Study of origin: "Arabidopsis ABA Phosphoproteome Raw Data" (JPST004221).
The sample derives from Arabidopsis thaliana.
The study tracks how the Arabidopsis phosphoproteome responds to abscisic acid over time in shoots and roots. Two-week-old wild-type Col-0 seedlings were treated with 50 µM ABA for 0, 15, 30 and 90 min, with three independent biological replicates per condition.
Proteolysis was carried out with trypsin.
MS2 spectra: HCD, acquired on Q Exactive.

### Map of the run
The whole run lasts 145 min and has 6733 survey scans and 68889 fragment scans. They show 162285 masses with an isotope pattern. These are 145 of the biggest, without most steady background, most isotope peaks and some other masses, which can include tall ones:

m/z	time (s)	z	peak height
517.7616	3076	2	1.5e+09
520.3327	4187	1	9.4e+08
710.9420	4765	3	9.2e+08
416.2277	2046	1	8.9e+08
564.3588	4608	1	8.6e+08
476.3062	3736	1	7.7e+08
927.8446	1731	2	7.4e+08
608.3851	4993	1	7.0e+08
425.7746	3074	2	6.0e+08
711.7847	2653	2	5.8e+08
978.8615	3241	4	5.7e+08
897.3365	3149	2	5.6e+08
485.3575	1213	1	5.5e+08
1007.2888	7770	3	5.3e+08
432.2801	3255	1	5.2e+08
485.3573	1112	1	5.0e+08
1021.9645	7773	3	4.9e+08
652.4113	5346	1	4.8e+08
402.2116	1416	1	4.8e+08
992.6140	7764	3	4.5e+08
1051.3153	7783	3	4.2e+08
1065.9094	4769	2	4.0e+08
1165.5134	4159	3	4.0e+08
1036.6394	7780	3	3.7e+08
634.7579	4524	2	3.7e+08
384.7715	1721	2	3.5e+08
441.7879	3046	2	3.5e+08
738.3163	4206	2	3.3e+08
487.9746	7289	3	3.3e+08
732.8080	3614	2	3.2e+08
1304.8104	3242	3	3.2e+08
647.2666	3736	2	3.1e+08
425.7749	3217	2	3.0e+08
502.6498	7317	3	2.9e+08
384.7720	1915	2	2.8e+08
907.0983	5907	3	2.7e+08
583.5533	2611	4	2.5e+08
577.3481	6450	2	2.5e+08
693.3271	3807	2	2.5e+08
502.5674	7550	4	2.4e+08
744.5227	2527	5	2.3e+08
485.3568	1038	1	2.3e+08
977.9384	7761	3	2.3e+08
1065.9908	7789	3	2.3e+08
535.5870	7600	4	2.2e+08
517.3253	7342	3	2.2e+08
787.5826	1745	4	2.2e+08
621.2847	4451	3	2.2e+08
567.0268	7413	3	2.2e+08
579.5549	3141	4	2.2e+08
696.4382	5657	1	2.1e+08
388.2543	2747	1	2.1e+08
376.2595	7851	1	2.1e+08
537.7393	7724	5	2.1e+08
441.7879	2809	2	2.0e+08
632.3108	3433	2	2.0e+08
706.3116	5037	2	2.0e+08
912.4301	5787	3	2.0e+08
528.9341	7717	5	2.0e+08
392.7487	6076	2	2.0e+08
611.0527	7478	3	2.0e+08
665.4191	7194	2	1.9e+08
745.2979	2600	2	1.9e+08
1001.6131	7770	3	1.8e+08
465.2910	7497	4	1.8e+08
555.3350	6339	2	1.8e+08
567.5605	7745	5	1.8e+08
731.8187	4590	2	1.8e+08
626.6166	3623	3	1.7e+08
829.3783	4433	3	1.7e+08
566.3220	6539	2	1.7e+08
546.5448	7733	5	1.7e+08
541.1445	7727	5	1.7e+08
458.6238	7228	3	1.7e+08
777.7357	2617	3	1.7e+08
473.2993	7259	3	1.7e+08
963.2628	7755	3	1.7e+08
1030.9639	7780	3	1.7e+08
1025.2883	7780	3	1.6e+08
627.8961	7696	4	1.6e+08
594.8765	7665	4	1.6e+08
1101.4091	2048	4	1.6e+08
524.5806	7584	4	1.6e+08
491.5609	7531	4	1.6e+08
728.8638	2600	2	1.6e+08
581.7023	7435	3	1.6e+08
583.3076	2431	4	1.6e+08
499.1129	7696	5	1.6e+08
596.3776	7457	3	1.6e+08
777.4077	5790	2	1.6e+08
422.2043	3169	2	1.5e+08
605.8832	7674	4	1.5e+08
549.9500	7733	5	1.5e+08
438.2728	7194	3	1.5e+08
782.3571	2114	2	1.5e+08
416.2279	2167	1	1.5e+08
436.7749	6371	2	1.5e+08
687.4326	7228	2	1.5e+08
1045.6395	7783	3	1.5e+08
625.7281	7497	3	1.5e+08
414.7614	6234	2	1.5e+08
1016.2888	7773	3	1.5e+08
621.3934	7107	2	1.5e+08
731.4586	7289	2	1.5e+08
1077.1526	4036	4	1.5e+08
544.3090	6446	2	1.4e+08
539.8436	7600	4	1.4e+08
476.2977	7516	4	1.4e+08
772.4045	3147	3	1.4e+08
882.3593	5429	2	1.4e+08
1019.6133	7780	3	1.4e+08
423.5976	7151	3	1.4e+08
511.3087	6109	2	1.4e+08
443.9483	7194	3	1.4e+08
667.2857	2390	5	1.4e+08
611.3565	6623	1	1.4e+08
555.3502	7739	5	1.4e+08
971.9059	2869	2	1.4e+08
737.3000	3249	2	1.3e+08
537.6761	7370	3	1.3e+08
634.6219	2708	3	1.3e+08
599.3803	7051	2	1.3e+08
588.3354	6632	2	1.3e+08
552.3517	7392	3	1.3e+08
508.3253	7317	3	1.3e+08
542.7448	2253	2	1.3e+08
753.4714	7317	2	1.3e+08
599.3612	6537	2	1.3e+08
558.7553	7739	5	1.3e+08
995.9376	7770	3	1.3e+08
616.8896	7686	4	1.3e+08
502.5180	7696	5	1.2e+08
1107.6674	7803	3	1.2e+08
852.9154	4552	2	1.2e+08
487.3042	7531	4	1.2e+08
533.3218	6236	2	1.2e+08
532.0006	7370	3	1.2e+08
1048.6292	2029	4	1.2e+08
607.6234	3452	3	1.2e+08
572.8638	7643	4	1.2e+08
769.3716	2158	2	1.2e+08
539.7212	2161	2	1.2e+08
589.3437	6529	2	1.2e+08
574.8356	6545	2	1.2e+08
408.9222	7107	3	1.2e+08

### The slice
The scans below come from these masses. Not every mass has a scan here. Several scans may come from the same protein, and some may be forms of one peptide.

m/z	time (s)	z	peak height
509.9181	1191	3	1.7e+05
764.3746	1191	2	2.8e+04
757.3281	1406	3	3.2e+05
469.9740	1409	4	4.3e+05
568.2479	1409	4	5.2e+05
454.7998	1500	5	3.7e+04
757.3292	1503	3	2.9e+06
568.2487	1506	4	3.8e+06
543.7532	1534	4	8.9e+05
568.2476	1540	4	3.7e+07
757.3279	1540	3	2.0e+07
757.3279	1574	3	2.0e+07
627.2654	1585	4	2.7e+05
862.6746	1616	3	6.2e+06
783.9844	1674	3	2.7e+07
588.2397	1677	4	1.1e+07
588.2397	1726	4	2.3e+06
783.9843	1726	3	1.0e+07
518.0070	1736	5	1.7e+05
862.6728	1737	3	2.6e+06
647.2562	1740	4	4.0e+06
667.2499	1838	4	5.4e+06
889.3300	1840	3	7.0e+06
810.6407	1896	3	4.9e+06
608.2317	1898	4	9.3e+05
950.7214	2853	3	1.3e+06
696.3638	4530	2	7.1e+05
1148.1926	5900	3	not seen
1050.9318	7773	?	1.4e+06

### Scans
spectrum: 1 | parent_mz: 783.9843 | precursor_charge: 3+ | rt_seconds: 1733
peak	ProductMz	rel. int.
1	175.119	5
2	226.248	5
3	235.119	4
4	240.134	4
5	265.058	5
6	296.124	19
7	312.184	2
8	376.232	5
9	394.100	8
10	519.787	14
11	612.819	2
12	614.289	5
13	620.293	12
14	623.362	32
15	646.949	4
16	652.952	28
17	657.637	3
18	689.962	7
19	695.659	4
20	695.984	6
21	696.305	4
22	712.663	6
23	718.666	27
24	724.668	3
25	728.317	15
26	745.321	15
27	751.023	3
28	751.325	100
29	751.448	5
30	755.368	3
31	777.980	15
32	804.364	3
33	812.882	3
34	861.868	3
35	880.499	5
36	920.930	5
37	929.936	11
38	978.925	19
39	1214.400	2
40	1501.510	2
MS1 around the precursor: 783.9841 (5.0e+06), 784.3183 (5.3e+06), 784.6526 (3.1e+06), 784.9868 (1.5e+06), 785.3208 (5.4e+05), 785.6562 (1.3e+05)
Peak assignments:
y1	175.12
internal PH	235.12
b2	265.06
b3-H3PO4	296.12
y5 2+	312.18
y6 2+	376.23
b3	394.10
y9 2+	519.79
y11 2+	612.82
y5	623.36
y17 3+	652.95
y19 3+	728.32
p-H3PO4 3+	751.33
y14-H3PO4 2+	755.37
p-H2O 3+	777.98
y15-H3PO4 2+	812.88
y15 2+	861.87
y7	880.50
y17-H3PO4 2+	929.94
y17 2+	978.93
b11-H3PO4	1214.40
b14-H3PO4	1501.51
Potential peptides:
  S(ph)PEPHDSS(ph)EADSAEKPTHIR (weak, 50%)
  S(ph)PEPHDS(ph)SEADSAEKPTHIR (weak, 45%)
Protein: Protein BTR1 (BTR1, Q9LZ82)

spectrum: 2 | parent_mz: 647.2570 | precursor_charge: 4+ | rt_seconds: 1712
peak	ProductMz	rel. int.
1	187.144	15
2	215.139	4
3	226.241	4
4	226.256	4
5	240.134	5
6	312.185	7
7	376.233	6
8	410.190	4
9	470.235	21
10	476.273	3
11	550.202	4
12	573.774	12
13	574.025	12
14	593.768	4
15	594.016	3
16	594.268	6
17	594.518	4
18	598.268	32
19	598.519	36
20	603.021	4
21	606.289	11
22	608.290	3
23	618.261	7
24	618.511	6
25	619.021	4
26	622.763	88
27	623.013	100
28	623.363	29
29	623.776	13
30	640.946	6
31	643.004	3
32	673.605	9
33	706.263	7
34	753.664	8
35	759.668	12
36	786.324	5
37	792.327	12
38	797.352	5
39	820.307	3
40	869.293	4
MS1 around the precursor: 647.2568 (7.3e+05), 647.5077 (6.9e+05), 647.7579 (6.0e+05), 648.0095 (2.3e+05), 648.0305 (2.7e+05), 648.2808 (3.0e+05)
Peak assignments:
y5 2+	312.19
y6 2+	376.23
b7 2+	410.19
b4	470.24
y8 2+	476.27
p-H3PO4 4+	622.76
p-H3PO4 4+ 13C	623.01
y5	623.36
p-NH3 4+	643.00
y17 3+	706.26
b15-H3PO4 2+	869.29
Potential peptides:
  RSPEPHDS(ph)S(ph)EADS(ph)AEKPTHIR (moderate, 65%)
  RS(ph)PEPHDS(ph)SEADS(ph)AEKPTHIR (very weak, 5%)
  RS(ph)PEPHDSS(ph)EADS(ph)AEKPTHIR (very weak, 5%)
Protein: Protein BTR1 (BTR1, Q9LZ82), if the peptide is right

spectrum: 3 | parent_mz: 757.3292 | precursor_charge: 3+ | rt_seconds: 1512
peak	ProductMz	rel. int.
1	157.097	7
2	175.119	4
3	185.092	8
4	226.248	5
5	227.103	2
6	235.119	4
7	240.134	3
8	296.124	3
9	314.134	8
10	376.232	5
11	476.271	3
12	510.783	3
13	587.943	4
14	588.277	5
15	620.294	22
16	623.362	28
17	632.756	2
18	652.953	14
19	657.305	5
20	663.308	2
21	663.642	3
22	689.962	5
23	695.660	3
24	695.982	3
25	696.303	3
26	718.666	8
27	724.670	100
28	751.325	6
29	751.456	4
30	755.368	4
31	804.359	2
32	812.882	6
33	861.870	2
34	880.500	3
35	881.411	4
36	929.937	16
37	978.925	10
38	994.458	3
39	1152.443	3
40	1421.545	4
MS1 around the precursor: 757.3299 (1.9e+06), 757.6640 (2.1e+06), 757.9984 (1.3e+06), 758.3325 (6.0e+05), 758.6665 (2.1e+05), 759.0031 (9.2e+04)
Peak assignments:
a2	157.10
y1	175.12
b2	185.09
internal PE	227.10
internal PH	235.12
b3-H2O	296.12
b3	314.13
y6 2+	376.23
y8 2+	476.27
y9-H3PO4 2+	510.78
y5	623.36
y17 3+	652.95
p-H3PO4 3+	724.67
p-H2O 3+	751.33
y6	751.46
y14-H3PO4 2+	755.37
y14 2+	804.36
y15-H3PO4 2+	812.88
y15 2+	861.87
y7	880.50
y16-H3PO4 2+	881.41
y17-H3PO4 2+	929.94
y17 2+	978.93
y18-H3PO4 2+	994.46
b11	1152.44
b14-H3PO4	1421.55
Potential peptides:
  SPEPHDSSEADS(ph)AEKPTHIR (very strong, 98%)
Protein: Protein BTR1 (BTR1, Q9LZ82)

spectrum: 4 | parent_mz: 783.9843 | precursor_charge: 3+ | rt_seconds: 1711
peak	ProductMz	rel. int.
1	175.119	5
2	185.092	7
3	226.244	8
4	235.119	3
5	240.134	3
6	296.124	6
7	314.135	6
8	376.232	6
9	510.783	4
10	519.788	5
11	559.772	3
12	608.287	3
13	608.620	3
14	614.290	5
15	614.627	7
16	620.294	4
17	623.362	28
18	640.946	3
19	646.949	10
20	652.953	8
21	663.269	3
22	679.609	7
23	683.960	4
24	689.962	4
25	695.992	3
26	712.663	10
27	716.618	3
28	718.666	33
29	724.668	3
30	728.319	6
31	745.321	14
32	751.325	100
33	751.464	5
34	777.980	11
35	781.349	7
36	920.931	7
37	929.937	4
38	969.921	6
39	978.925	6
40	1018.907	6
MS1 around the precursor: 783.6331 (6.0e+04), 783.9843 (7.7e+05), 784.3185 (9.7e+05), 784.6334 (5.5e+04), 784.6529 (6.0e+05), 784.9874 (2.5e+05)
Peak assignments:
y1	175.12
b2	185.09
internal PH	235.12
b3-H2O	296.12
b3	314.14
y6 2+	376.23
y9-H3PO4 2+	510.78
y9 2+	559.77
y5	623.36
b6	663.27
y17 3+	679.61
p-H3PO4 3+	751.33
p-H2O 3+	777.98
y17-H3PO4 2+	969.92
y17 2+	1018.91
Potential peptides:
  SPEPHDS(ph)SEADS(ph)AEKPTHIR (weak, 45%)
  SPEPHDSS(ph)EADS(ph)AEKPTHIR (weak, 40%)
Protein: Protein BTR1 (BTR1, Q9LZ82)

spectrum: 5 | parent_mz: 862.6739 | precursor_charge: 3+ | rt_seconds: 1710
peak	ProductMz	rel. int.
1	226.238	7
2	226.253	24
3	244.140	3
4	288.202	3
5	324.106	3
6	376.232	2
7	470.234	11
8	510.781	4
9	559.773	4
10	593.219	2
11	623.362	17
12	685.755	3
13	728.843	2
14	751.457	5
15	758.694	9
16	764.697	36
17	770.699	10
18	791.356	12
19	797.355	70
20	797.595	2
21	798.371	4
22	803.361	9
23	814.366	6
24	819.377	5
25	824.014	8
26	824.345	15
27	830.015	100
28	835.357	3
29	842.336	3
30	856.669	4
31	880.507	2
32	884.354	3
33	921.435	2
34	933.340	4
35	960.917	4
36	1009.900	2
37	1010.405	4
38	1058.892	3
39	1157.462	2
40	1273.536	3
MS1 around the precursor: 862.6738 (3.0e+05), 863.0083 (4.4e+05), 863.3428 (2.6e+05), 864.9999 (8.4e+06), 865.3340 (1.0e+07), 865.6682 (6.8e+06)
Relative to scan 3, the neutral mass is about 316.03 Da heavier. Recurring here: that scan's y5, y6, y6 2+ and y7.
Peak assignments:
b2	244.14
y2	288.20
y6 2+	376.23
b4	470.23
y9-H3PO4 2+	510.78
y9 2+	559.77
y5	623.36
b12-H3PO4 2+	685.76
y6	751.46
b7	819.38
p-H3PO4 3+	830.02
p-H2O 3+	856.67
y7	880.51
b16-H3PO4 2+	933.34
y17-H3PO4 2+	1009.90
y17-H3PO4 2+ 13C	1010.41
y17 2+	1058.89
b20-H3PO4 2+	1157.46
Potential peptides:
  RSPEPHDS(ph)S(ph)EADS(ph)AEKPTHIR (strong, 85%)
Protein: Protein BTR1 (BTR1, Q9LZ82)

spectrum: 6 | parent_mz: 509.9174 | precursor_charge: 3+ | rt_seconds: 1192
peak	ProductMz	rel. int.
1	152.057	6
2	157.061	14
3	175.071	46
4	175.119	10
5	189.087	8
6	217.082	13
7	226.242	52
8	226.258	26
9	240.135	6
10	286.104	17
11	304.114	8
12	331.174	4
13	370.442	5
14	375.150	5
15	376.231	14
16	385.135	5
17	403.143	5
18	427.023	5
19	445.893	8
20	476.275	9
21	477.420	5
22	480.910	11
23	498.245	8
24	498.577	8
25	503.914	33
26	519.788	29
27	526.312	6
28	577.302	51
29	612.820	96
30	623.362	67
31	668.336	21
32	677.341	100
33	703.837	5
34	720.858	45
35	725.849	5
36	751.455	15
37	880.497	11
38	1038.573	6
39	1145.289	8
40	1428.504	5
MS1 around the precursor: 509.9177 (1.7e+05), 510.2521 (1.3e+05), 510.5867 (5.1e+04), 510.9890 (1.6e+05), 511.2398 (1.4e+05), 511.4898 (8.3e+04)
Compared with scan 3, the neutral mass is about 742.24 Da lighter. The peaks in common include that scan's y1, y5, y6, y6 2+, y7 and y8 2+.
Peak assignments:
b2-H2O	157.06
b2	175.07
y1	175.12
internal SE-CO	189.09
internal SE	217.08
b3-H2O	286.10
b3	304.11
b4	375.15
y6 2+	376.23
internal SEAD	403.14
y8 2+	476.28
y13 3+	480.91
p-H2O 3+	503.91
y9 2+	519.79
y4	526.31
y10 2+	577.30
y11 2+	612.82
y5	623.36
y12-H2O 2+	668.34
y12 2+	677.34
y13 2+	720.86
y6	751.46
y7	880.50
y9	1038.57
Potential peptides:
  SSEADSAEKPTHIR (very strong, 99%)
Protein: Protein BTR1 (BTR1, Q9LZ82)

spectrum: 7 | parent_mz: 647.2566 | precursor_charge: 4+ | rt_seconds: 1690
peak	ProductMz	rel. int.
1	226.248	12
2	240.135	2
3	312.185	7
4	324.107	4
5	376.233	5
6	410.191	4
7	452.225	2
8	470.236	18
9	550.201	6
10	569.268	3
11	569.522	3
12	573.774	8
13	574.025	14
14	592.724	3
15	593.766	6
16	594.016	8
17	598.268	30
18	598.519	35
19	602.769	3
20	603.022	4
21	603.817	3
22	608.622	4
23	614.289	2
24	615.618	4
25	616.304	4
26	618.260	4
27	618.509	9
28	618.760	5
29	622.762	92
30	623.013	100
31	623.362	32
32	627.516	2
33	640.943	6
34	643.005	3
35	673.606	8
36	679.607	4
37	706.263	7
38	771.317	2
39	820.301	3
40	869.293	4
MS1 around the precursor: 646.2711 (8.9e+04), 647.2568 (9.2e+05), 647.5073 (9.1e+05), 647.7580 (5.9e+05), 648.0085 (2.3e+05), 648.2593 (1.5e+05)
Peak assignments:
y5 2+	312.19
b2	324.11
y6 2+	376.23
b4-H3PO4	452.23
b4	550.20
b10-H3PO4 2+	592.72
y11-H3PO4 2+	603.82
p-H3PO4 4+	622.76
p-H3PO4 4+ 13C	623.01
y5	623.36
p-NH3 4+	643.01
y17 3+	679.61
b15-H3PO4 2+	869.29
Potential peptides:
  RS(ph)PEPHDS(ph)SEADS(ph)AEKPTHIR (weak, 45%)
  RS(ph)PEPHDSS(ph)EADS(ph)AEKPTHIR (very weak, 25%)
  RSPEPHDS(ph)S(ph)EADS(ph)AEKPTHIR (very weak, 15%)
Protein: Protein BTR1 (BTR1, Q9LZ82)

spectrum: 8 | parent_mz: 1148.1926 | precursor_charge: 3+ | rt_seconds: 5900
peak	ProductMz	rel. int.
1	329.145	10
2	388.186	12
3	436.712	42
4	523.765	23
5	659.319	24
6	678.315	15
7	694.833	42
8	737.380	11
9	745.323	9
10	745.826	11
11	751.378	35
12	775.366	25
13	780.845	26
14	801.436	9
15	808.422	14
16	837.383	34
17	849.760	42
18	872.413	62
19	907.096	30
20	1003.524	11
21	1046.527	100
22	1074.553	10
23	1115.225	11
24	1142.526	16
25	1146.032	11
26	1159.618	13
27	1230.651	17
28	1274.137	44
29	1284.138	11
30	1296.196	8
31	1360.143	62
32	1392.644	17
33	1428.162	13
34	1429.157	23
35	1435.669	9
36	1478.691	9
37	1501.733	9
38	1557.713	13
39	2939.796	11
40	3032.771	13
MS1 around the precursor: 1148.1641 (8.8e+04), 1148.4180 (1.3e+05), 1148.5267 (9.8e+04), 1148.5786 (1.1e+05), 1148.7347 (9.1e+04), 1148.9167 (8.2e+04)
Peak assignments:
b3	329.15
y9	1003.52
y10	1074.55
y22 2+	1146.03
y27 2+	1392.64
y28 2+	1428.16
y14	1435.67
y30 2+	1557.71
Potential peptides:
  DNVC(cam)VAGDALHPM(ox)TPDIGQGGC(cam)SAMEDGVILAR (weak, 60%)
Protein: Monooxygenase 2 (MO2, O81816) (or a close relative), if the peptide is right

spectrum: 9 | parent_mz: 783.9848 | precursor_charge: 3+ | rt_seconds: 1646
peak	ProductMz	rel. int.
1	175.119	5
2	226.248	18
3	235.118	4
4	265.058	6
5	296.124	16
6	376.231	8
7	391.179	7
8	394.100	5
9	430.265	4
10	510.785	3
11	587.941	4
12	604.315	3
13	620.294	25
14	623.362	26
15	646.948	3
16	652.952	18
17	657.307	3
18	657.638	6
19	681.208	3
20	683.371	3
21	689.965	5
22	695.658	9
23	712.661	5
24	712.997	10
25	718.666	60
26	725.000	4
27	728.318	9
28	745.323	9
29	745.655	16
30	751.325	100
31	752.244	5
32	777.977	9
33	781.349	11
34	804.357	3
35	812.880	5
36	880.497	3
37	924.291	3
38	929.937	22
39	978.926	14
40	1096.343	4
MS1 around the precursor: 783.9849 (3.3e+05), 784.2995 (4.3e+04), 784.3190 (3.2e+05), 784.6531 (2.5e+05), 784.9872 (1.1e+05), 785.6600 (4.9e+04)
Against scan 3, this peptide measures about 79.97 Da heavier. Shared peaks include scan 3's y1, y5, y6 2+, y7, y14 2+, y17 2+ and y17 3+. Moved by the same mass: that scan's b2 to 265.06, b3 to 394.10.
Peak assignments:
y1	175.12
internal PH	235.12
b2	265.06
b3-H3PO4	296.12
y6 2+	376.23
b3	394.10
y9-H3PO4 2+	510.79
y5	623.36
y17 3+	652.95
y19 3+	728.32
p-H3PO4 3+	751.33
p-H2O 3+	777.98
y14 2+	804.36
y15-H3PO4 2+	812.88
y7	880.50
y17-H3PO4 2+	929.94
y17 2+	978.93
Potential peptides:
  S(ph)PEPHDSSEADS(ph)AEKPTHIR (moderate, 80%)
  S(ph)PEPHDS(ph)SEADSAEKPTHIR (very weak, 5%)
  S(ph)PEPHDSS(ph)EADSAEKPTHIR (very weak, 5%)
Protein: Protein BTR1 (BTR1, Q9LZ82)

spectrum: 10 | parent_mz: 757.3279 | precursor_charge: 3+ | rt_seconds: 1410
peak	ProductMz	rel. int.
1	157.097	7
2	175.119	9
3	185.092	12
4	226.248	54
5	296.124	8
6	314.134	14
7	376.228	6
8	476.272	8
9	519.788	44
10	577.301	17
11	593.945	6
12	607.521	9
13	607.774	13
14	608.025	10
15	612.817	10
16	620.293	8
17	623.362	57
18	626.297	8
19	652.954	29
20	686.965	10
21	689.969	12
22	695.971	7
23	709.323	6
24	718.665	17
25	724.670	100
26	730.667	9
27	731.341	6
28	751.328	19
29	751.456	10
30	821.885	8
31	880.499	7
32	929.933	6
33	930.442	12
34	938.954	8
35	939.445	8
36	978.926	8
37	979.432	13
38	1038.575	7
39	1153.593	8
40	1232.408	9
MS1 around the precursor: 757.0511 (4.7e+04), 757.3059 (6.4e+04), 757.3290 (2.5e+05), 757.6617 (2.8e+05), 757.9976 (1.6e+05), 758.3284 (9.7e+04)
Same precursor as scan 3, but 2 min earlier. A modification may sit on another residue here, which would move the fragments between the two sites. Shared peaks include scan 3's y1, y5, y6, y6 2+, y7, y8 2+, y17 2+ and y17 3+.
Peak assignments:
a2	157.10
y1	175.12
b2	185.09
b3-H2O	296.12
b3	314.13
y6 2+	376.23
y8 2+	476.27
y9 2+	519.79
y10 2+	577.30
y11 2+	612.82
y5	623.36
y17 3+	652.95
y18 3+	695.97
p-H3PO4 3+	724.67
p-H2O 3+	751.33
y6	751.46
y7	880.50
y17-H3PO4 2+	929.93
y17-H3PO4 2+ 13C	930.44
y17 2+	978.93
y17 2+ 13C	979.43
y9	1038.58
y10	1153.59
b11	1232.41
Potential peptides:
  SPEPHDS(ph)SEADSAEKPTHIR (weak, 50%)
  SPEPHDSS(ph)EADSAEKPTHIR (weak, 45%)
Protein: Protein BTR1 (BTR1, Q9LZ82)

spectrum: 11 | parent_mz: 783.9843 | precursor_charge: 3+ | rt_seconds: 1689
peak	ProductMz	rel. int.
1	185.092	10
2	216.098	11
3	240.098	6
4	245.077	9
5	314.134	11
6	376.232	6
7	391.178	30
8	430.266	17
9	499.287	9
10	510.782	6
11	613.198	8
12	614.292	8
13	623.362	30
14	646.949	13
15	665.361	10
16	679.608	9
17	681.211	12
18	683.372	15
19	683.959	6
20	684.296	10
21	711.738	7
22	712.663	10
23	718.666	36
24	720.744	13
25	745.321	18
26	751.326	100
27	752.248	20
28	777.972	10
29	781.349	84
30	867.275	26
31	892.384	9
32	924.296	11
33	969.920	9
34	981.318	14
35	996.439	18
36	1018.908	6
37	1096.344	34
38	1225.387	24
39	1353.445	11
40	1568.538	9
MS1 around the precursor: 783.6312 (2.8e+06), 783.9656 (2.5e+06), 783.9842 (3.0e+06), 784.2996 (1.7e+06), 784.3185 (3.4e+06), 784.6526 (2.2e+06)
Peak assignments:
b2	185.09
b3	314.13
y6 2+	376.23
y9-H3PO4 2+	510.78
y5	623.36
y17 3+	679.61
p-H3PO4 3+	751.33
y17-H3PO4 2+	969.92
y17 2+	1018.91
Potential peptides:
  SPEPHDS(ph)SEADS(ph)AEKPTHIR (weak, 45%)
  SPEPHDSS(ph)EADS(ph)AEKPTHIR (weak, 40%)
Protein: Protein BTR1 (BTR1, Q9LZ82)

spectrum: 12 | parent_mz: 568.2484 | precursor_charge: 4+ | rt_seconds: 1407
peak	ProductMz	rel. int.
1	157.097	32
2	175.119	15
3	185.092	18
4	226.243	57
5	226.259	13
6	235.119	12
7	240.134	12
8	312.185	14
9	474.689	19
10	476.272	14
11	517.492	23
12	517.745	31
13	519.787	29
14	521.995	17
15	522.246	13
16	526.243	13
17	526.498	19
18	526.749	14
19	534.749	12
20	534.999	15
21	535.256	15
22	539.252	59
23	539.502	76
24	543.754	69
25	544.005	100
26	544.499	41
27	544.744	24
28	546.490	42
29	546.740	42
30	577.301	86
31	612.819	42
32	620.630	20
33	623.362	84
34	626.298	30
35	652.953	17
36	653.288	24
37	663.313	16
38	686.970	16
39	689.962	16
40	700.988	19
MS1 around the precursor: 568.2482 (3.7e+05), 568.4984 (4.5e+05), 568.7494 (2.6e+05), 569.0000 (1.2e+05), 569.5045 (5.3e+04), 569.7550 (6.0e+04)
Peak assignments:
a2	157.10
y1	175.12
b2	185.09
y5 2+	312.19
b9-H3PO4 2+	474.69
y8 2+	476.27
y9 2+	519.79
p-H3PO4 4+	543.75
p-H3PO4 4+ 13C	544.01
y19 4+	546.49
y19 4+ 13C	546.74
y10 2+	577.30
y11 2+	612.82
y5	623.36
y17 3+	652.95
y17 3+ 13C	653.29
Potential peptides:
  SPEPHDS(ph)SEADSAEKPTHIR (weak, 45%)
  SPEPHDSS(ph)EADSAEKPTHIR (very weak, 25%)
  S(ph)PEPHDSSEADSAEKPTHIR (very weak, 20%)
Protein: Protein BTR1 (BTR1, Q9LZ82)

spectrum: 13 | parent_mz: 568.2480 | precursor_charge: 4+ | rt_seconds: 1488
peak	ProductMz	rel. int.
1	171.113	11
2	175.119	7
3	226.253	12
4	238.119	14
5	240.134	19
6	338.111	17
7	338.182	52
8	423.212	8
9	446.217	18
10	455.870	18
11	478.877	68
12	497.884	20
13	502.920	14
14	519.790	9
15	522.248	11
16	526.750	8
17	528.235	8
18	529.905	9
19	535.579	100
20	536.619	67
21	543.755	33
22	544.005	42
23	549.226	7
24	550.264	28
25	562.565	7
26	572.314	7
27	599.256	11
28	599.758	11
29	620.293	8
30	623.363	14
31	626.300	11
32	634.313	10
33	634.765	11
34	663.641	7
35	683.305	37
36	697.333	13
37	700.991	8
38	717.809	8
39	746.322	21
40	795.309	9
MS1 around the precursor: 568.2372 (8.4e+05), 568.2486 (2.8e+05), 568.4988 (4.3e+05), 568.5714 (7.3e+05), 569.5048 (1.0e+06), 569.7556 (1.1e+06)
Peak assignments:
y1	175.12
y9 2+	519.79
p-H3PO4 4+	543.76
p-H3PO4 4+ 13C	544.01
y5	623.36
y17 3+	626.30
Potential peptides:
  S(ph)PEPHDSSEADSAEKPTHIR (weak, 45%)
  SPEPHDS(ph)SEADSAEKPTHIR (very weak, 5%)
  SPEPHDSS(ph)EADSAEKPTHIR (very weak, 5%)
Protein: Protein BTR1 (BTR1, Q9LZ82), if the peptide is right

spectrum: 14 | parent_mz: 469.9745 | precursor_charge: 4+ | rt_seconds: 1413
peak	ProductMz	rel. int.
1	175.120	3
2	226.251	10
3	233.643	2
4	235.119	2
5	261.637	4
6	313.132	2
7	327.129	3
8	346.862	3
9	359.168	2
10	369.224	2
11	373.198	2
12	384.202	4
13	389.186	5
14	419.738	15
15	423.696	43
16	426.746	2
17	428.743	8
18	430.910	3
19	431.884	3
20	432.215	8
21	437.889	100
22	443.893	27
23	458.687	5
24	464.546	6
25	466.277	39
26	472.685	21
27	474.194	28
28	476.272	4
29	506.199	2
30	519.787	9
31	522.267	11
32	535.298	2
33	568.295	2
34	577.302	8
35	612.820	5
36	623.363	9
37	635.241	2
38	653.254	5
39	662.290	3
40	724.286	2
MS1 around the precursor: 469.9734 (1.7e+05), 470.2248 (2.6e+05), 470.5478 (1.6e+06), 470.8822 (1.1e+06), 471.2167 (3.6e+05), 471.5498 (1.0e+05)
Against scan 6, this peptide measures about 349.14 Da heavier. The peaks in common include that scan's y1, y5, y8 2+, y9 2+, y10 2+ and y11 2+. Shifted by that mass: scan 6's b3 to 653.25 (b6 here), b4 to 724.29 (b7 here).
Peak assignments:
y1	175.12
b2	235.12
b6 2+	327.13
y9 3+	346.86
y8 2+	476.27
b5-H2O	506.20
y9 2+	519.79
y10-H2O 2+	568.30
y10 2+	577.30
y11 2+	612.82
y5	623.36
b6-H2O	635.24
b6	653.25
b7	724.29
Potential peptides:
  PHDSSEADSAEKPTHIR (strong, 90%)
Protein: Protein BTR1 (BTR1, Q9LZ82)

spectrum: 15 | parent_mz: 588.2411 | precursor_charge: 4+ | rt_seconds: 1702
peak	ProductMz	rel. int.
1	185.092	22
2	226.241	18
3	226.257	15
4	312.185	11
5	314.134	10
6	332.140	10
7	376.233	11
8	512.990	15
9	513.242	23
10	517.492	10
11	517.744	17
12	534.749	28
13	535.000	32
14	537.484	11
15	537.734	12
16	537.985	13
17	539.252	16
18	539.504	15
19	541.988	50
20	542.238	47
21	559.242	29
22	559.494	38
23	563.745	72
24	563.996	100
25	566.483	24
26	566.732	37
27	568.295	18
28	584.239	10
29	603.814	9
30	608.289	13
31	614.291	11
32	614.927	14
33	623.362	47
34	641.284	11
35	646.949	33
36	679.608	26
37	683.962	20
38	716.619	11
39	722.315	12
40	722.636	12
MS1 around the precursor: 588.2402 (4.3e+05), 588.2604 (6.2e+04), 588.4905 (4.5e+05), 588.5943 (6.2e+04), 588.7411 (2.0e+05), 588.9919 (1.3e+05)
Compared with scan 3, the neutral mass is about 79.97 Da heavier. Shared peaks include scan 3's b2, b3, y5 and y6 2+. Moved by the same mass, divided by the ion's charge: that scan's y17 3+ to 679.61.
Peak assignments:
b2	185.09
y5 2+	312.19
b3	314.13
b6 2+	332.14
y6 2+	376.23
p-H3PO4 4+	563.75
p-H3PO4 4+ 13C	564.00
y19 4+	566.48
y19 4+ 13C	566.73
y10-H3PO4 2+	568.30
y11-H3PO4 2+	603.81
y5	623.36
y17 3+	679.61
Potential peptides:
  SPEPHDS(ph)SEADS(ph)AEKPTHIR (weak, 50%)
  SPEPHDSS(ph)EADS(ph)AEKPTHIR (very weak, 35%)
Protein: Protein BTR1 (BTR1, Q9LZ82)

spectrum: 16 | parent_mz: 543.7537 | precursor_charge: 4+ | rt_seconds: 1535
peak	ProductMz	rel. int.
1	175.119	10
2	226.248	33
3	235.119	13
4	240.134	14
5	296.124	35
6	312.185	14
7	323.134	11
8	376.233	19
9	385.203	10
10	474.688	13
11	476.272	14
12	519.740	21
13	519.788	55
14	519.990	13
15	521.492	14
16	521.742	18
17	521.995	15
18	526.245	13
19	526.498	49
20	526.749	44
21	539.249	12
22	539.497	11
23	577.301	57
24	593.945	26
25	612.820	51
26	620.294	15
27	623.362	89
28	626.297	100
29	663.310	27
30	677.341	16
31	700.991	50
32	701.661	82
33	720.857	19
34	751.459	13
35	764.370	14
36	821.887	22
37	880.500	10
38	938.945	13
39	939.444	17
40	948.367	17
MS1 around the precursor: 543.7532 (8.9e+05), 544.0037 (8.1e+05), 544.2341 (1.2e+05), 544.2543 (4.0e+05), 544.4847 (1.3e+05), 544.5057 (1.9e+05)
Against scan 3, the neutral mass is about 97.98 Da lighter. Recurring here: that scan's y1, y5, y6, y6 2+, y7 and y8 2+.
Peak assignments:
y1	175.12
internal PH	235.12
b3	296.12
y5 2+	312.19
b6 2+	323.13
y6 2+	376.23
y10 3+	385.20
b9 2+	474.69
y8 2+	476.27
y9 2+	519.79
y19 4+	526.50
y19 4+ 13C	526.75
p-H2O 4+	539.25
p-NH3 4+	539.50
y10 2+	577.30
y16 3+	593.95
y11 2+	612.82
y5	623.36
y17 3+	626.30
y12 2+	677.34
y19 3+	701.66
y13 2+	720.86
y6	751.46
y14 2+	764.37
y15 2+	821.89
y7	880.50
y17 2+	938.95
y17 2+ 13C	939.44
b9	948.37
Potential peptides:
  S(-h2o)PEPHDSSEADSAEKPTHIR (moderate, 70%)
  SPE(-h2o)PHDSSEADSAEKPTHIR (very weak, 15%)
Protein: Protein BTR1 (BTR1, Q9LZ82)

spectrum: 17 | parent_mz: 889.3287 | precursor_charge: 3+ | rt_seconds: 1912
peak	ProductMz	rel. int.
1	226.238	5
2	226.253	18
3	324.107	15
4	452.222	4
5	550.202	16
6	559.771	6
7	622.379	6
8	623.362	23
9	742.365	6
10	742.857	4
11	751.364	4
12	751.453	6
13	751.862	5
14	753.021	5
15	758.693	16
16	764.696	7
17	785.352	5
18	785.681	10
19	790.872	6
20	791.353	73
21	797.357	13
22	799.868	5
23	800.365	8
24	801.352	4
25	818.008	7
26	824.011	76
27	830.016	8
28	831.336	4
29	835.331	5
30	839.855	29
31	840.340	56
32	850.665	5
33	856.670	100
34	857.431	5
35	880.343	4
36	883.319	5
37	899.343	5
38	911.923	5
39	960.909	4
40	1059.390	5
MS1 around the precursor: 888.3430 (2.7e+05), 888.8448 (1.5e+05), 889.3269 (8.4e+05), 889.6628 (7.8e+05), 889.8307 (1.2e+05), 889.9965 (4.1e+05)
Relative to scan 5, the neutral mass is about 79.96 Da heavier. Shared peaks include that scan's y5, y6 and y9 2+. Shifted by that mass: that scan's b2 to 324.11, b4 to 550.20, b7 to 899.34.
Peak assignments:
b2	324.11
b4-H3PO4	452.22
b4	550.20
y9 2+	559.77
y5	623.36
y6	751.45
y14-H3PO4 2+	835.33
p-H3PO4 3+	856.67
p-H2O 3+	883.32
b7	899.34
Potential peptides:
  RS(ph)PEPHDS(ph)S(ph)EADS(ph)AEKPTHIR (strong, 90%)
Protein: Protein BTR1 (BTR1, Q9LZ82)

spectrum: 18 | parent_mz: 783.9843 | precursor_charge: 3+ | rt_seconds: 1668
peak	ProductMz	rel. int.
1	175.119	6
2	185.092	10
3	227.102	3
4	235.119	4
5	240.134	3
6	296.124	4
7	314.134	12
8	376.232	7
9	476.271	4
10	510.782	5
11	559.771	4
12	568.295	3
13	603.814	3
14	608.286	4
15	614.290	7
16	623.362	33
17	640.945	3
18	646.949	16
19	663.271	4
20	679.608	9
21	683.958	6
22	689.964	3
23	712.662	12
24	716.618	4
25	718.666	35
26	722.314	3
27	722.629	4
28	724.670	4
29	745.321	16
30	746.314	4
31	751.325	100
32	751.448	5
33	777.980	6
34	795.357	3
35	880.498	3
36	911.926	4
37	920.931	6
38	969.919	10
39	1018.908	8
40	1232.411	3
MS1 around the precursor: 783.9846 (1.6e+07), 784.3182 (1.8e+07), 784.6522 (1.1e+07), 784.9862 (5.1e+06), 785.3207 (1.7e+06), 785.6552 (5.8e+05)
Relative to scan 3, this peptide measures about 79.97 Da heavier. The peaks in common include that scan's b2, b3, y1, y5, y6 2+, y7 and y8 2+. Shifted by that mass, divided by the ion's charge: scan 3's b11 to 1232.41, y17 2+ to 1018.91, y17 3+ to 679.61.
Peak assignments:
y1	175.12
b2	185.09
internal PE	227.10
internal PH	235.12
b3-H2O	296.12
b3	314.13
y6 2+	376.23
y8 2+	476.27
y9-H3PO4 2+	510.78
y9 2+	559.77
y10-H3PO4 2+	568.30
y11-H3PO4 2+	603.81
y5	623.36
b6	663.27
y17 3+	679.61
p-H3PO4 3+	751.33
p-H2O 3+	777.98
y14-H3PO4 2+	795.36
y7	880.50
y17-H3PO4 2+	969.92
y17 2+	1018.91
b11	1232.41
Potential peptides:
  SPEPHDS(ph)SEADS(ph)AEKPTHIR (weak, 55%)
  SPEPHDSS(ph)EADS(ph)AEKPTHIR (weak, 45%)
Protein: Protein BTR1 (BTR1, Q9LZ82)

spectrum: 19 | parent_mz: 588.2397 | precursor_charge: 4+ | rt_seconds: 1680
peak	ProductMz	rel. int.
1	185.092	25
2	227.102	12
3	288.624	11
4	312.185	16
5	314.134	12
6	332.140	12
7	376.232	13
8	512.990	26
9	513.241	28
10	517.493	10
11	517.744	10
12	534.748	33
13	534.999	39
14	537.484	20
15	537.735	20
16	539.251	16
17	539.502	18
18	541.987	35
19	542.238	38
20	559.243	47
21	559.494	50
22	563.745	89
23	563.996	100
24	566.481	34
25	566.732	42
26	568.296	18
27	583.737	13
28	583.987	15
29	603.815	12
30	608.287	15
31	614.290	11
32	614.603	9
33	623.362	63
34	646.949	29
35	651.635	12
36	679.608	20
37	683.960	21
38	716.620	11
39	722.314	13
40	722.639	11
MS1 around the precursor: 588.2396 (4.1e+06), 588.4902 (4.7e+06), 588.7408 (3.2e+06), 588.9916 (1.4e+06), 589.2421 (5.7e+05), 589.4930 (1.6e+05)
Compared with scan 3, this peptide measures about 79.96 Da heavier. The peaks in common include that scan's b2, b3, y5 and y6 2+. Shifted by that mass, divided by the ion's charge: scan 3's y17 3+ to 679.61.
Peak assignments:
b2	185.09
y5 2+	312.19
b3	314.13
b6 2+	332.14
y6 2+	376.23
p-H3PO4 4+	563.75
p-H3PO4 4+ 13C	564.00
y19 4+	566.48
y19 4+ 13C	566.73
y10-H3PO4 2+	568.30
p-H2O 4+	583.74
p-NH3 4+	583.99
y11-H3PO4 2+	603.82
y5	623.36
y17 3+	679.61
Potential peptides:
  SPEPHDS(ph)SEADS(ph)AEKPTHIR (weak, 55%)
  SPEPHDSS(ph)EADS(ph)AEKPTHIR (very weak, 35%)
Protein: Protein BTR1 (BTR1, Q9LZ82)

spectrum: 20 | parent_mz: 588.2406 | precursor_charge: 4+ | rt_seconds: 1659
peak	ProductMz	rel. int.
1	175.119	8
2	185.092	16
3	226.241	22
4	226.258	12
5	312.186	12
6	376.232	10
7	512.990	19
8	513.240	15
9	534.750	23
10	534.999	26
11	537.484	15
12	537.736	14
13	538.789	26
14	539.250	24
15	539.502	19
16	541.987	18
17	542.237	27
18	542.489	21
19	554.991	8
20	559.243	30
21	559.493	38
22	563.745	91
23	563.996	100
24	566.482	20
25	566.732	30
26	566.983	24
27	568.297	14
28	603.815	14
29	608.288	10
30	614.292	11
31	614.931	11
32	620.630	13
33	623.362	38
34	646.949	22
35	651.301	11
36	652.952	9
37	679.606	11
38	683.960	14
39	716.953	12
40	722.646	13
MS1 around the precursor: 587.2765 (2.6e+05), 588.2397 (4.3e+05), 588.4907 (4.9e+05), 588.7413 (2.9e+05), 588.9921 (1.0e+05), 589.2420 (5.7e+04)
Peak assignments:
y1	175.12
b2	185.09
y5 2+	312.19
y6 2+	376.23
p-H3PO4 4+	563.75
p-H3PO4 4+ 13C	564.00
y19 4+	566.48
y19 4+ 13C	566.73
y19 4+ 13C2	566.98
y10-H3PO4 2+	568.30
y11-H3PO4 2+	603.82
y5	623.36
y17 3+	679.61
Potential peptides:
  SPEPHDS(ph)SEADS(ph)AEKPTHIR (weak, 45%)
  SPEPHDSS(ph)EADS(ph)AEKPTHIR (very weak, 30%)
  S(ph)PEPHDSSEADS(ph)AEKPTHIR (very weak, 15%)
Protein: Protein BTR1 (BTR1, Q9LZ82)

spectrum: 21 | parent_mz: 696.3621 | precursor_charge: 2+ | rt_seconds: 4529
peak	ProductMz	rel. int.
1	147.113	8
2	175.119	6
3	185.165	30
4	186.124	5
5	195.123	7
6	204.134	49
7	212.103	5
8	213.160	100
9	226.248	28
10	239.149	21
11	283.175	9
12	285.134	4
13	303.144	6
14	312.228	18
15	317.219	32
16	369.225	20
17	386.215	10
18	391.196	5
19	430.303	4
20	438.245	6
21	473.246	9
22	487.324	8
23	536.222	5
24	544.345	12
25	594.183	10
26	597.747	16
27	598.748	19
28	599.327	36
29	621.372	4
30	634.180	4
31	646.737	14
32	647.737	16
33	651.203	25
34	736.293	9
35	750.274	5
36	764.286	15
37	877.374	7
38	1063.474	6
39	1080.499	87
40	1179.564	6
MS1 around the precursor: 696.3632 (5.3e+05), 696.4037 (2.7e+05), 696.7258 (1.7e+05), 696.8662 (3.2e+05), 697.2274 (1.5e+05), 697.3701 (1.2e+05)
Peak assignments:
y1	147.11
a2	185.17
y2-H2O	186.12
y2	204.13
internal PN	212.10
b2	213.16
b3	312.23
y3	317.22
y4	430.30
y5	487.32
y6	544.35
internal PNSSC(triox)G	594.18
y11-NH3	1063.47
y11	1080.50
y12	1179.56
Potential peptides:
  LVVPNSSC(triox)GGIIGK (moderate, 80%)
Protein: Protein BTR1 (BTR1, Q9LZ82), if the peptide is right

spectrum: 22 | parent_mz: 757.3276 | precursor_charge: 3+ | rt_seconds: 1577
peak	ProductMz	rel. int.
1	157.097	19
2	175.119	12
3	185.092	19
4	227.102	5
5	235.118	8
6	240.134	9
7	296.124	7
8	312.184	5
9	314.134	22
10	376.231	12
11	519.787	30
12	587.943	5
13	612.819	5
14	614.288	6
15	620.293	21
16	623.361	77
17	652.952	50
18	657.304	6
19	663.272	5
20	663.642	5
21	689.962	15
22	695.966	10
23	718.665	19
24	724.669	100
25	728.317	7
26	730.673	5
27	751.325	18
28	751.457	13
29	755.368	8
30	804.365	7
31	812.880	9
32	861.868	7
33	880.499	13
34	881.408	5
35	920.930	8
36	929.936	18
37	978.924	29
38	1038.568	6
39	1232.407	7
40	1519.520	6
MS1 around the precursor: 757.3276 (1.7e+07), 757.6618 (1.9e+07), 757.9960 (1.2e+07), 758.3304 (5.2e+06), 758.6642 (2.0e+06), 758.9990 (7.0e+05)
Same precursor as scan 3. A modification may sit on another residue here, which would move the fragments between the two sites. Shared peaks include that scan's y1, y5, y6, y6 2+, y7, y15 2+, y17 2+ and y17 3+.
Peak assignments:
a2	157.10
y1	175.12
b2	185.09
internal PE	227.10
internal PH	235.12
b3-H2O	296.12
y5 2+	312.18
b3	314.13
y6 2+	376.23
y9 2+	519.79
y11 2+	612.82
y5	623.36
y17 3+	652.95
b6	663.27
y18 3+	695.97
p-H3PO4 3+	724.67
y19 3+	728.32
p-H2O 3+	751.33
y6	751.46
y14-H3PO4 2+	755.37
y15-H3PO4 2+	812.88
y15 2+	861.87
y7	880.50
y16-H3PO4 2+	881.41
y17-H3PO4 2+	929.94
y17 2+	978.92
y9	1038.57
b11	1232.41
b14	1519.52
Potential peptides:
  SPEPHDS(ph)SEADSAEKPTHIR (weak, 60%)
  SPEPHDSS(ph)EADSAEKPTHIR (weak, 40%)
Protein: Protein BTR1 (BTR1, Q9LZ82)

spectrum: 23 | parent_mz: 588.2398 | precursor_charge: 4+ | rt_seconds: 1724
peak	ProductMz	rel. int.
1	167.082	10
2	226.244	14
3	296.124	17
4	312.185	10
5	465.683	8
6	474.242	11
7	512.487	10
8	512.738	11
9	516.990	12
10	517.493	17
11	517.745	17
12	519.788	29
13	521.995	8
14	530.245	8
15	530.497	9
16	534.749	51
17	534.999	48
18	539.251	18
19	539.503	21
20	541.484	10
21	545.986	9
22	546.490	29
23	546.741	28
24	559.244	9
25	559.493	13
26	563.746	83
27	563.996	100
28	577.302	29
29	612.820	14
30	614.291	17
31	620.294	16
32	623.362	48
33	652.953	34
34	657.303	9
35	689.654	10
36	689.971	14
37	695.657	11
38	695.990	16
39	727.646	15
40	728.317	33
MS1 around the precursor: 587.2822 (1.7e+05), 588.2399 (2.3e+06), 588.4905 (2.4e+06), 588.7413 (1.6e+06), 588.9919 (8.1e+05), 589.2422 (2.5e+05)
Against scan 14, this peptide measures about 473.06 Da heavier. The peaks in common include that scan's y5, y9 2+, y10 2+ and y11 2+.
Peak assignments:
b2-H3PO4	167.08
b3-H3PO4	296.12
y5 2+	312.19
y9 2+	519.79
y19 4+	546.49
y19 4+ 13C	546.74
p-H3PO4 4+	563.75
p-H3PO4 4+ 13C	564.00
y10 2+	577.30
y11 2+	612.82
y5	623.36
y17 3+	652.95
y19 3+	728.32
Potential peptides:
  S(ph)PEPHDS(ph)SEADSAEKPTHIR (weak, 50%)
  S(ph)PEPHDSS(ph)EADSAEKPTHIR (weak, 40%)
Protein: Protein BTR1 (BTR1, Q9LZ82)

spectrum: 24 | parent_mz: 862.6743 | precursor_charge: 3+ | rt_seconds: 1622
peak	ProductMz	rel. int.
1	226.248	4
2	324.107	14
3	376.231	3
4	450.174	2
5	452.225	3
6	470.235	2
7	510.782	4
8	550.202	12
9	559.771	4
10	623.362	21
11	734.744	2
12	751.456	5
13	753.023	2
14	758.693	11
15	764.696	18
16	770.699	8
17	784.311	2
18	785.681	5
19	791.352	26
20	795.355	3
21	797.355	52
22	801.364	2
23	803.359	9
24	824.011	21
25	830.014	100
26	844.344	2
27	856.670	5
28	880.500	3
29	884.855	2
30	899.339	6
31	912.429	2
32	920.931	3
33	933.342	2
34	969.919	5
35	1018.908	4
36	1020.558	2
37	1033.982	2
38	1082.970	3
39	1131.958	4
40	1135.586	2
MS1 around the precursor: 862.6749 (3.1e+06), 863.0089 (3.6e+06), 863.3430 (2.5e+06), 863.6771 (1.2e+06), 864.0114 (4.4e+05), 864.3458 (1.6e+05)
Peak assignments:
b2	324.11
y6 2+	376.23
b7 2+	450.17
b4-H3PO4	452.23
y9-H3PO4 2+	510.78
b4	550.20
y9 2+	559.77
y5	623.36
b12 2+	734.74
y6	751.46
b6	784.31
y14-H3PO4 2+	795.36
b7-H3PO4	801.36
p-H3PO4 3+	830.01
y14 2+	844.34
p-H2O 3+	856.67
y7	880.50
b7	899.34
b16-H3PO4 2+	933.34
y17-H3PO4 2+	969.92
y17 2+	1018.91
y9-H3PO4	1020.56
y19-H3PO4 2+	1082.97
y19 2+	1131.96
y10-H3PO4	1135.59
Potential peptides:
  RS(ph)PEPHDSS(ph)EADS(ph)AEKPTHIR (weak, 45%)
  RS(ph)PEPHDS(ph)SEADS(ph)AEKPTHIR (weak, 40%)
Protein: Protein BTR1 (BTR1, Q9LZ82)

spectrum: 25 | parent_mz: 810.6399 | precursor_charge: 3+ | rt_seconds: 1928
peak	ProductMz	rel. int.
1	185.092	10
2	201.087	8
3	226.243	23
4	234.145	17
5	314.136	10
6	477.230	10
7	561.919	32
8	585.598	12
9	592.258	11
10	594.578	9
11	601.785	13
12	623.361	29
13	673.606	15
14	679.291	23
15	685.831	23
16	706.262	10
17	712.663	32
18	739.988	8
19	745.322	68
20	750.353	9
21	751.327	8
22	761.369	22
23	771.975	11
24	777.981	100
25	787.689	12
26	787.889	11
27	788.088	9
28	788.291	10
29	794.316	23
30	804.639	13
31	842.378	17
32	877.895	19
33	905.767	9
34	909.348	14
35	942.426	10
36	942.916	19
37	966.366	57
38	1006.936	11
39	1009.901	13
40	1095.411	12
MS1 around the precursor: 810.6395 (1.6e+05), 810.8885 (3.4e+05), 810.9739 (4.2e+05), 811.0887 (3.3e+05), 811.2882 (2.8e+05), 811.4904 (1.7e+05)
Peak assignments:
b2	185.09
b3	314.14
y5	623.36
y17 3+	706.26
p-H3PO4 3+	777.98
p-H2O 3+	804.64
y17-H3PO4 2+	1009.90
Potential peptides:
  SPEPHDS(ph)S(ph)EADS(ph)AEKPTHIR (very weak, 35%)
Protein: Protein BTR1 (BTR1, Q9LZ82), if the peptide is right

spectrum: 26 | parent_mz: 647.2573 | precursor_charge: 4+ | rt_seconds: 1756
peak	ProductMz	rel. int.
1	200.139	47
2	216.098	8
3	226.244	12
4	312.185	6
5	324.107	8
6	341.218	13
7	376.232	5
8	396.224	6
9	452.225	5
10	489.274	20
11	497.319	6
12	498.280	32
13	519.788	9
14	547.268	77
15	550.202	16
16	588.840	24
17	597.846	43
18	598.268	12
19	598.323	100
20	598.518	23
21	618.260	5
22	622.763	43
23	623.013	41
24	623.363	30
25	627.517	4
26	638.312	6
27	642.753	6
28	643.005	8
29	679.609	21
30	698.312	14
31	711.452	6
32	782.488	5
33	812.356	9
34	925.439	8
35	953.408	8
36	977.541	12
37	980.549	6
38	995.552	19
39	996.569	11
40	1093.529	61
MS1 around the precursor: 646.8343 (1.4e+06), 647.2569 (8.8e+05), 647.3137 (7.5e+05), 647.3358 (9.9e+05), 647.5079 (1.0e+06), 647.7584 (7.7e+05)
Against scan 17, the neutral mass is about 79.96 Da lighter. Recurring here: that scan's b2, b4 and y5. Shifted by that mass, divided by the ion's charge: scan 17's y9 2+ to 519.79.
Peak assignments:
y5 2+	312.19
b2	324.11
y6 2+	376.23
b4-H3PO4	452.23
y9 2+	519.79
b4	550.20
p-H3PO4 4+	622.76
p-H3PO4 4+ 13C	623.01
y5	623.36
p-H2O 4+	642.75
p-NH3 4+	643.01
y17 3+	679.61
Potential peptides:
  RS(ph)PEPHDS(ph)S(ph)EADSAEKPTHIR (weak, 50%)
  RS(ph)PEPHDSS(ph)EADS(ph)AEKPTHIR (very weak, 10%)
  RS(ph)PEPHDS(ph)SEADS(ph)AEKPTHIR (very weak, 10%)
Protein: Protein BTR1 (BTR1, Q9LZ82), if the peptide is right

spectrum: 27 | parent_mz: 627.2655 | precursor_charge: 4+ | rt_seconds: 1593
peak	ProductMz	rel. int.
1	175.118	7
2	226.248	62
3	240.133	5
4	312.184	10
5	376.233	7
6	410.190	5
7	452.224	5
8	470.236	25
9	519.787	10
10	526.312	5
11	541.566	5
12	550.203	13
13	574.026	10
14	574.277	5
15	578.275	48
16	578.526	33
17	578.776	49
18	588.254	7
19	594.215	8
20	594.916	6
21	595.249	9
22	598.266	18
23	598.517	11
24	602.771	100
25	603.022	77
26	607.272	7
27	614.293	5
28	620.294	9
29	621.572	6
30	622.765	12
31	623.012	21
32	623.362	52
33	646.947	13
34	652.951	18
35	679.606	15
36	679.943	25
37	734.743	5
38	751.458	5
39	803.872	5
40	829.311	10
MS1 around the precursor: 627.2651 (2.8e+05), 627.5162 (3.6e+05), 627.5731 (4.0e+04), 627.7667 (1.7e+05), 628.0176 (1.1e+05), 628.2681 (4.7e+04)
Peak assignments:
y1	175.12
y5 2+	312.18
y6 2+	376.23
b4-H3PO4	452.22
y9 2+	519.79
y4	526.31
b4	550.20
p-H3PO4 4+	602.77
p-H3PO4 4+ 13C	603.02
p-H2O 4+	622.77
p-NH3 4+	623.01
y5	623.36
y17 3+	652.95
b12 2+	734.74
y6	751.46
b15-H3PO4 2+	829.31
Potential peptides:
  RS(ph)PEPHDS(ph)SEADSAEKPTHIR (very weak, 25%)
  RS(ph)PEPHDSS(ph)EADSAEKPTHIR (very weak, 25%)
  RSPEPHDS(ph)S(ph)EADSAEKPTHIR (very weak, 20%)
Protein: Protein BTR1 (BTR1, Q9LZ82), if the peptide is right

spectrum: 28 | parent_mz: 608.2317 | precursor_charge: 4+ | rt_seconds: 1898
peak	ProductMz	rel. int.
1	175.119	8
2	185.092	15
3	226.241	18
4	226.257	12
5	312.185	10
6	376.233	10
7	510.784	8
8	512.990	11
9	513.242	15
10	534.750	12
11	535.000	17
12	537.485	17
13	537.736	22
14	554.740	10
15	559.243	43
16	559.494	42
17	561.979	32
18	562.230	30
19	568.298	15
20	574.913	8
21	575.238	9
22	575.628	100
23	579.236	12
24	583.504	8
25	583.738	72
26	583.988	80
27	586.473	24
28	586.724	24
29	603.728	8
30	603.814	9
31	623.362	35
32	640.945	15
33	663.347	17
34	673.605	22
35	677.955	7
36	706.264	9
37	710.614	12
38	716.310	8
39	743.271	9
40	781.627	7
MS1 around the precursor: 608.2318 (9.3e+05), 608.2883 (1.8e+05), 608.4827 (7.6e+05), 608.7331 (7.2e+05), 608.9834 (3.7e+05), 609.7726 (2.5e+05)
Relative to scan 3, the neutral mass is about 159.93 Da heavier. The peaks in common include that scan's b2, y1, y5 and y6 2+. Moved by the same mass, divided by the ion's charge: that scan's y17 3+ to 706.26.
Peak assignments:
y1	175.12
b2	185.09
y5 2+	312.19
y6 2+	376.23
y9-H3PO4 2+	510.78
y10-H3PO4 2+	568.30
p-H3PO4 4+	583.74
p-H3PO4 4+ 13C	583.99
y19 4+	586.47
y19 4+ 13C	586.72
p-H2O 4+	603.73
y11-H3PO4 2+	603.81
y5	623.36
y17 3+	706.26
y19 3+	781.63
Potential peptides:
  SPEPHDS(ph)S(ph)EADS(ph)AEKPTHIR (weak, 50%)
  S(ph)PEPHDS(ph)SEADS(ph)AEKPTHIR (very weak, 15%)
  S(ph)PEPHDSS(ph)EADS(ph)AEKPTHIR (very weak, 15%)
Protein: Protein BTR1 (BTR1, Q9LZ82)

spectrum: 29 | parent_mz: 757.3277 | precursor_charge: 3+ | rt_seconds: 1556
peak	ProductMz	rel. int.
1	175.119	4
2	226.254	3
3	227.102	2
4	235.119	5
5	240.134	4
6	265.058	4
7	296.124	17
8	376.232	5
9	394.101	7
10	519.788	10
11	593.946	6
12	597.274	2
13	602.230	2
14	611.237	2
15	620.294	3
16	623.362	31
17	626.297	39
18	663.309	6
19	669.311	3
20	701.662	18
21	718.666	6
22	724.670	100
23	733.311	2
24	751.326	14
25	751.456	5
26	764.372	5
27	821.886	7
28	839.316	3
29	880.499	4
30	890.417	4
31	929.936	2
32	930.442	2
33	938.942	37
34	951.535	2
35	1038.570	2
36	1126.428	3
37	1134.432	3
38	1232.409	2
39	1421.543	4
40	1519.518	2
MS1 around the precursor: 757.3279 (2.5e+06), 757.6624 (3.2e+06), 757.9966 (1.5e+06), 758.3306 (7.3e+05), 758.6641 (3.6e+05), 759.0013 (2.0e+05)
The same precursor as scan 3. A modification may sit on another residue here, which would move the fragments between the two sites. Shared peaks include that scan's y1, y5, y6, y6 2+ and y7.
Peak assignments:
y1	175.12
internal PE	227.10
internal PH	235.12
b2	265.06
b3-H3PO4	296.12
y6 2+	376.23
b3	394.10
y9 2+	519.79
b12-H3PO4 2+	611.24
y5	623.36
y17 3+	626.30
y18 3+	669.31
y19 3+	701.66
p-H3PO4 3+	724.67
p-H2O 3+	751.33
y6	751.46
y14 2+	764.37
y15 2+	821.89
y7	880.50
y16 2+	890.42
y17-H2O 2+	929.94
y17-H2O 2+ 13C	930.44
y17 2+	938.94
y8	951.54
y9	1038.57
b11-H3PO4	1134.43
b11	1232.41
b14-H3PO4	1421.54
b14	1519.52
Potential peptides:
  S(ph)PEPHDSSEADSAEKPTHIR (very strong, 99%)
Protein: Protein BTR1 (BTR1, Q9LZ82)

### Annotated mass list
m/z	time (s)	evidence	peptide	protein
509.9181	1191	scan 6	SSEADSAEKPTHIR	BTR1
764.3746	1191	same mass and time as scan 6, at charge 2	SSEADSAEKPTHIR	BTR1
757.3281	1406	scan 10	SPEPHDS(ph)SEADSAEKPTHIR (site uncertain)	BTR1
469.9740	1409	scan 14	PHDSSEADSAEKPTHIR	BTR1
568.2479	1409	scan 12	SPEPHDS(ph)SEADSAEKPTHIR (site uncertain)	BTR1
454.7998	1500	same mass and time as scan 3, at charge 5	SPEPHDSSEADS(ph)AEKPTHIR	BTR1
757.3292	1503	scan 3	SPEPHDSSEADS(ph)AEKPTHIR	BTR1
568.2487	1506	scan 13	S(ph)PEPHDSSEADSAEKPTHIR (only a guess)	BTR1, if the peptide is right
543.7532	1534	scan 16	S(-h2o)PEPHDSSEADSAEKPTHIR (site uncertain)	BTR1
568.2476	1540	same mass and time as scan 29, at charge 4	S(ph)PEPHDSSEADSAEKPTHIR	BTR1
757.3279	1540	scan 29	S(ph)PEPHDSSEADSAEKPTHIR	BTR1
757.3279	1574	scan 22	SPEPHDS(ph)SEADSAEKPTHIR (site uncertain)	BTR1
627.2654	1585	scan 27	RS(ph)PEPHDS(ph)SEADSAEKPTHIR (only a guess)	BTR1, if the peptide is right
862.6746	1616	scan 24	RS(ph)PEPHDSS(ph)EADS(ph)AEKPTHIR (site uncertain)	BTR1
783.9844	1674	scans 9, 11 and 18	S(ph)PEPHDSSEADS(ph)AEKPTHIR (site uncertain)	BTR1
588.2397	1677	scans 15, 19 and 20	SPEPHDS(ph)SEADS(ph)AEKPTHIR (site uncertain)	BTR1
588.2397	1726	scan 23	S(ph)PEPHDS(ph)SEADSAEKPTHIR (site uncertain)	BTR1
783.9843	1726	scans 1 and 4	S(ph)PEPHDSS(ph)EADSAEKPTHIR (site uncertain)	BTR1
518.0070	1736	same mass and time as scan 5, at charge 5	RSPEPHDS(ph)S(ph)EADS(ph)AEKPTHIR	BTR1
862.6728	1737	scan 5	RSPEPHDS(ph)S(ph)EADS(ph)AEKPTHIR	BTR1
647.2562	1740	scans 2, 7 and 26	RSPEPHDS(ph)S(ph)EADS(ph)AEKPTHIR (uncertain)	BTR1, if the peptide is right
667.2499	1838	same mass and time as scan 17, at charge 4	RS(ph)PEPHDS(ph)S(ph)EADS(ph)AEKPTHIR	BTR1
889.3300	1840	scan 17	RS(ph)PEPHDS(ph)S(ph)EADS(ph)AEKPTHIR	BTR1
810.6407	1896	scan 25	SPEPHDS(ph)S(ph)EADS(ph)AEKPTHIR (only a guess)	BTR1, if the peptide is right
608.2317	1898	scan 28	SPEPHDS(ph)S(ph)EADS(ph)AEKPTHIR (site uncertain)	BTR1
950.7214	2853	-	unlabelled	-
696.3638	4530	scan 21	LVVPNSSC(triox)GGIIGK (uncertain)	BTR1, if the peptide is right
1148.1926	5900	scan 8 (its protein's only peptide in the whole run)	DNVC(cam)VAGDALHPM(ox)TPDIGQGGC(cam)SAMEDGVILAR (uncertain)	MO2 (or a close relative), if the peptide is right (rests on one peptide)
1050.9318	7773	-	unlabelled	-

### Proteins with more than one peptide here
- Scans 1, 3, 4, 5, 6, 7, 9, 10, 11, 12, 14, 15, 16, 17, 18, 19, 20, 22, 23, 24, 28 and 29: 4 peptides of Protein BTR1 (BTR1, Q9LZ82). These scans cover residues 18-38 of its 313 residues. Scans 2, 13, 21, 25, 26 and 27 may belong here too.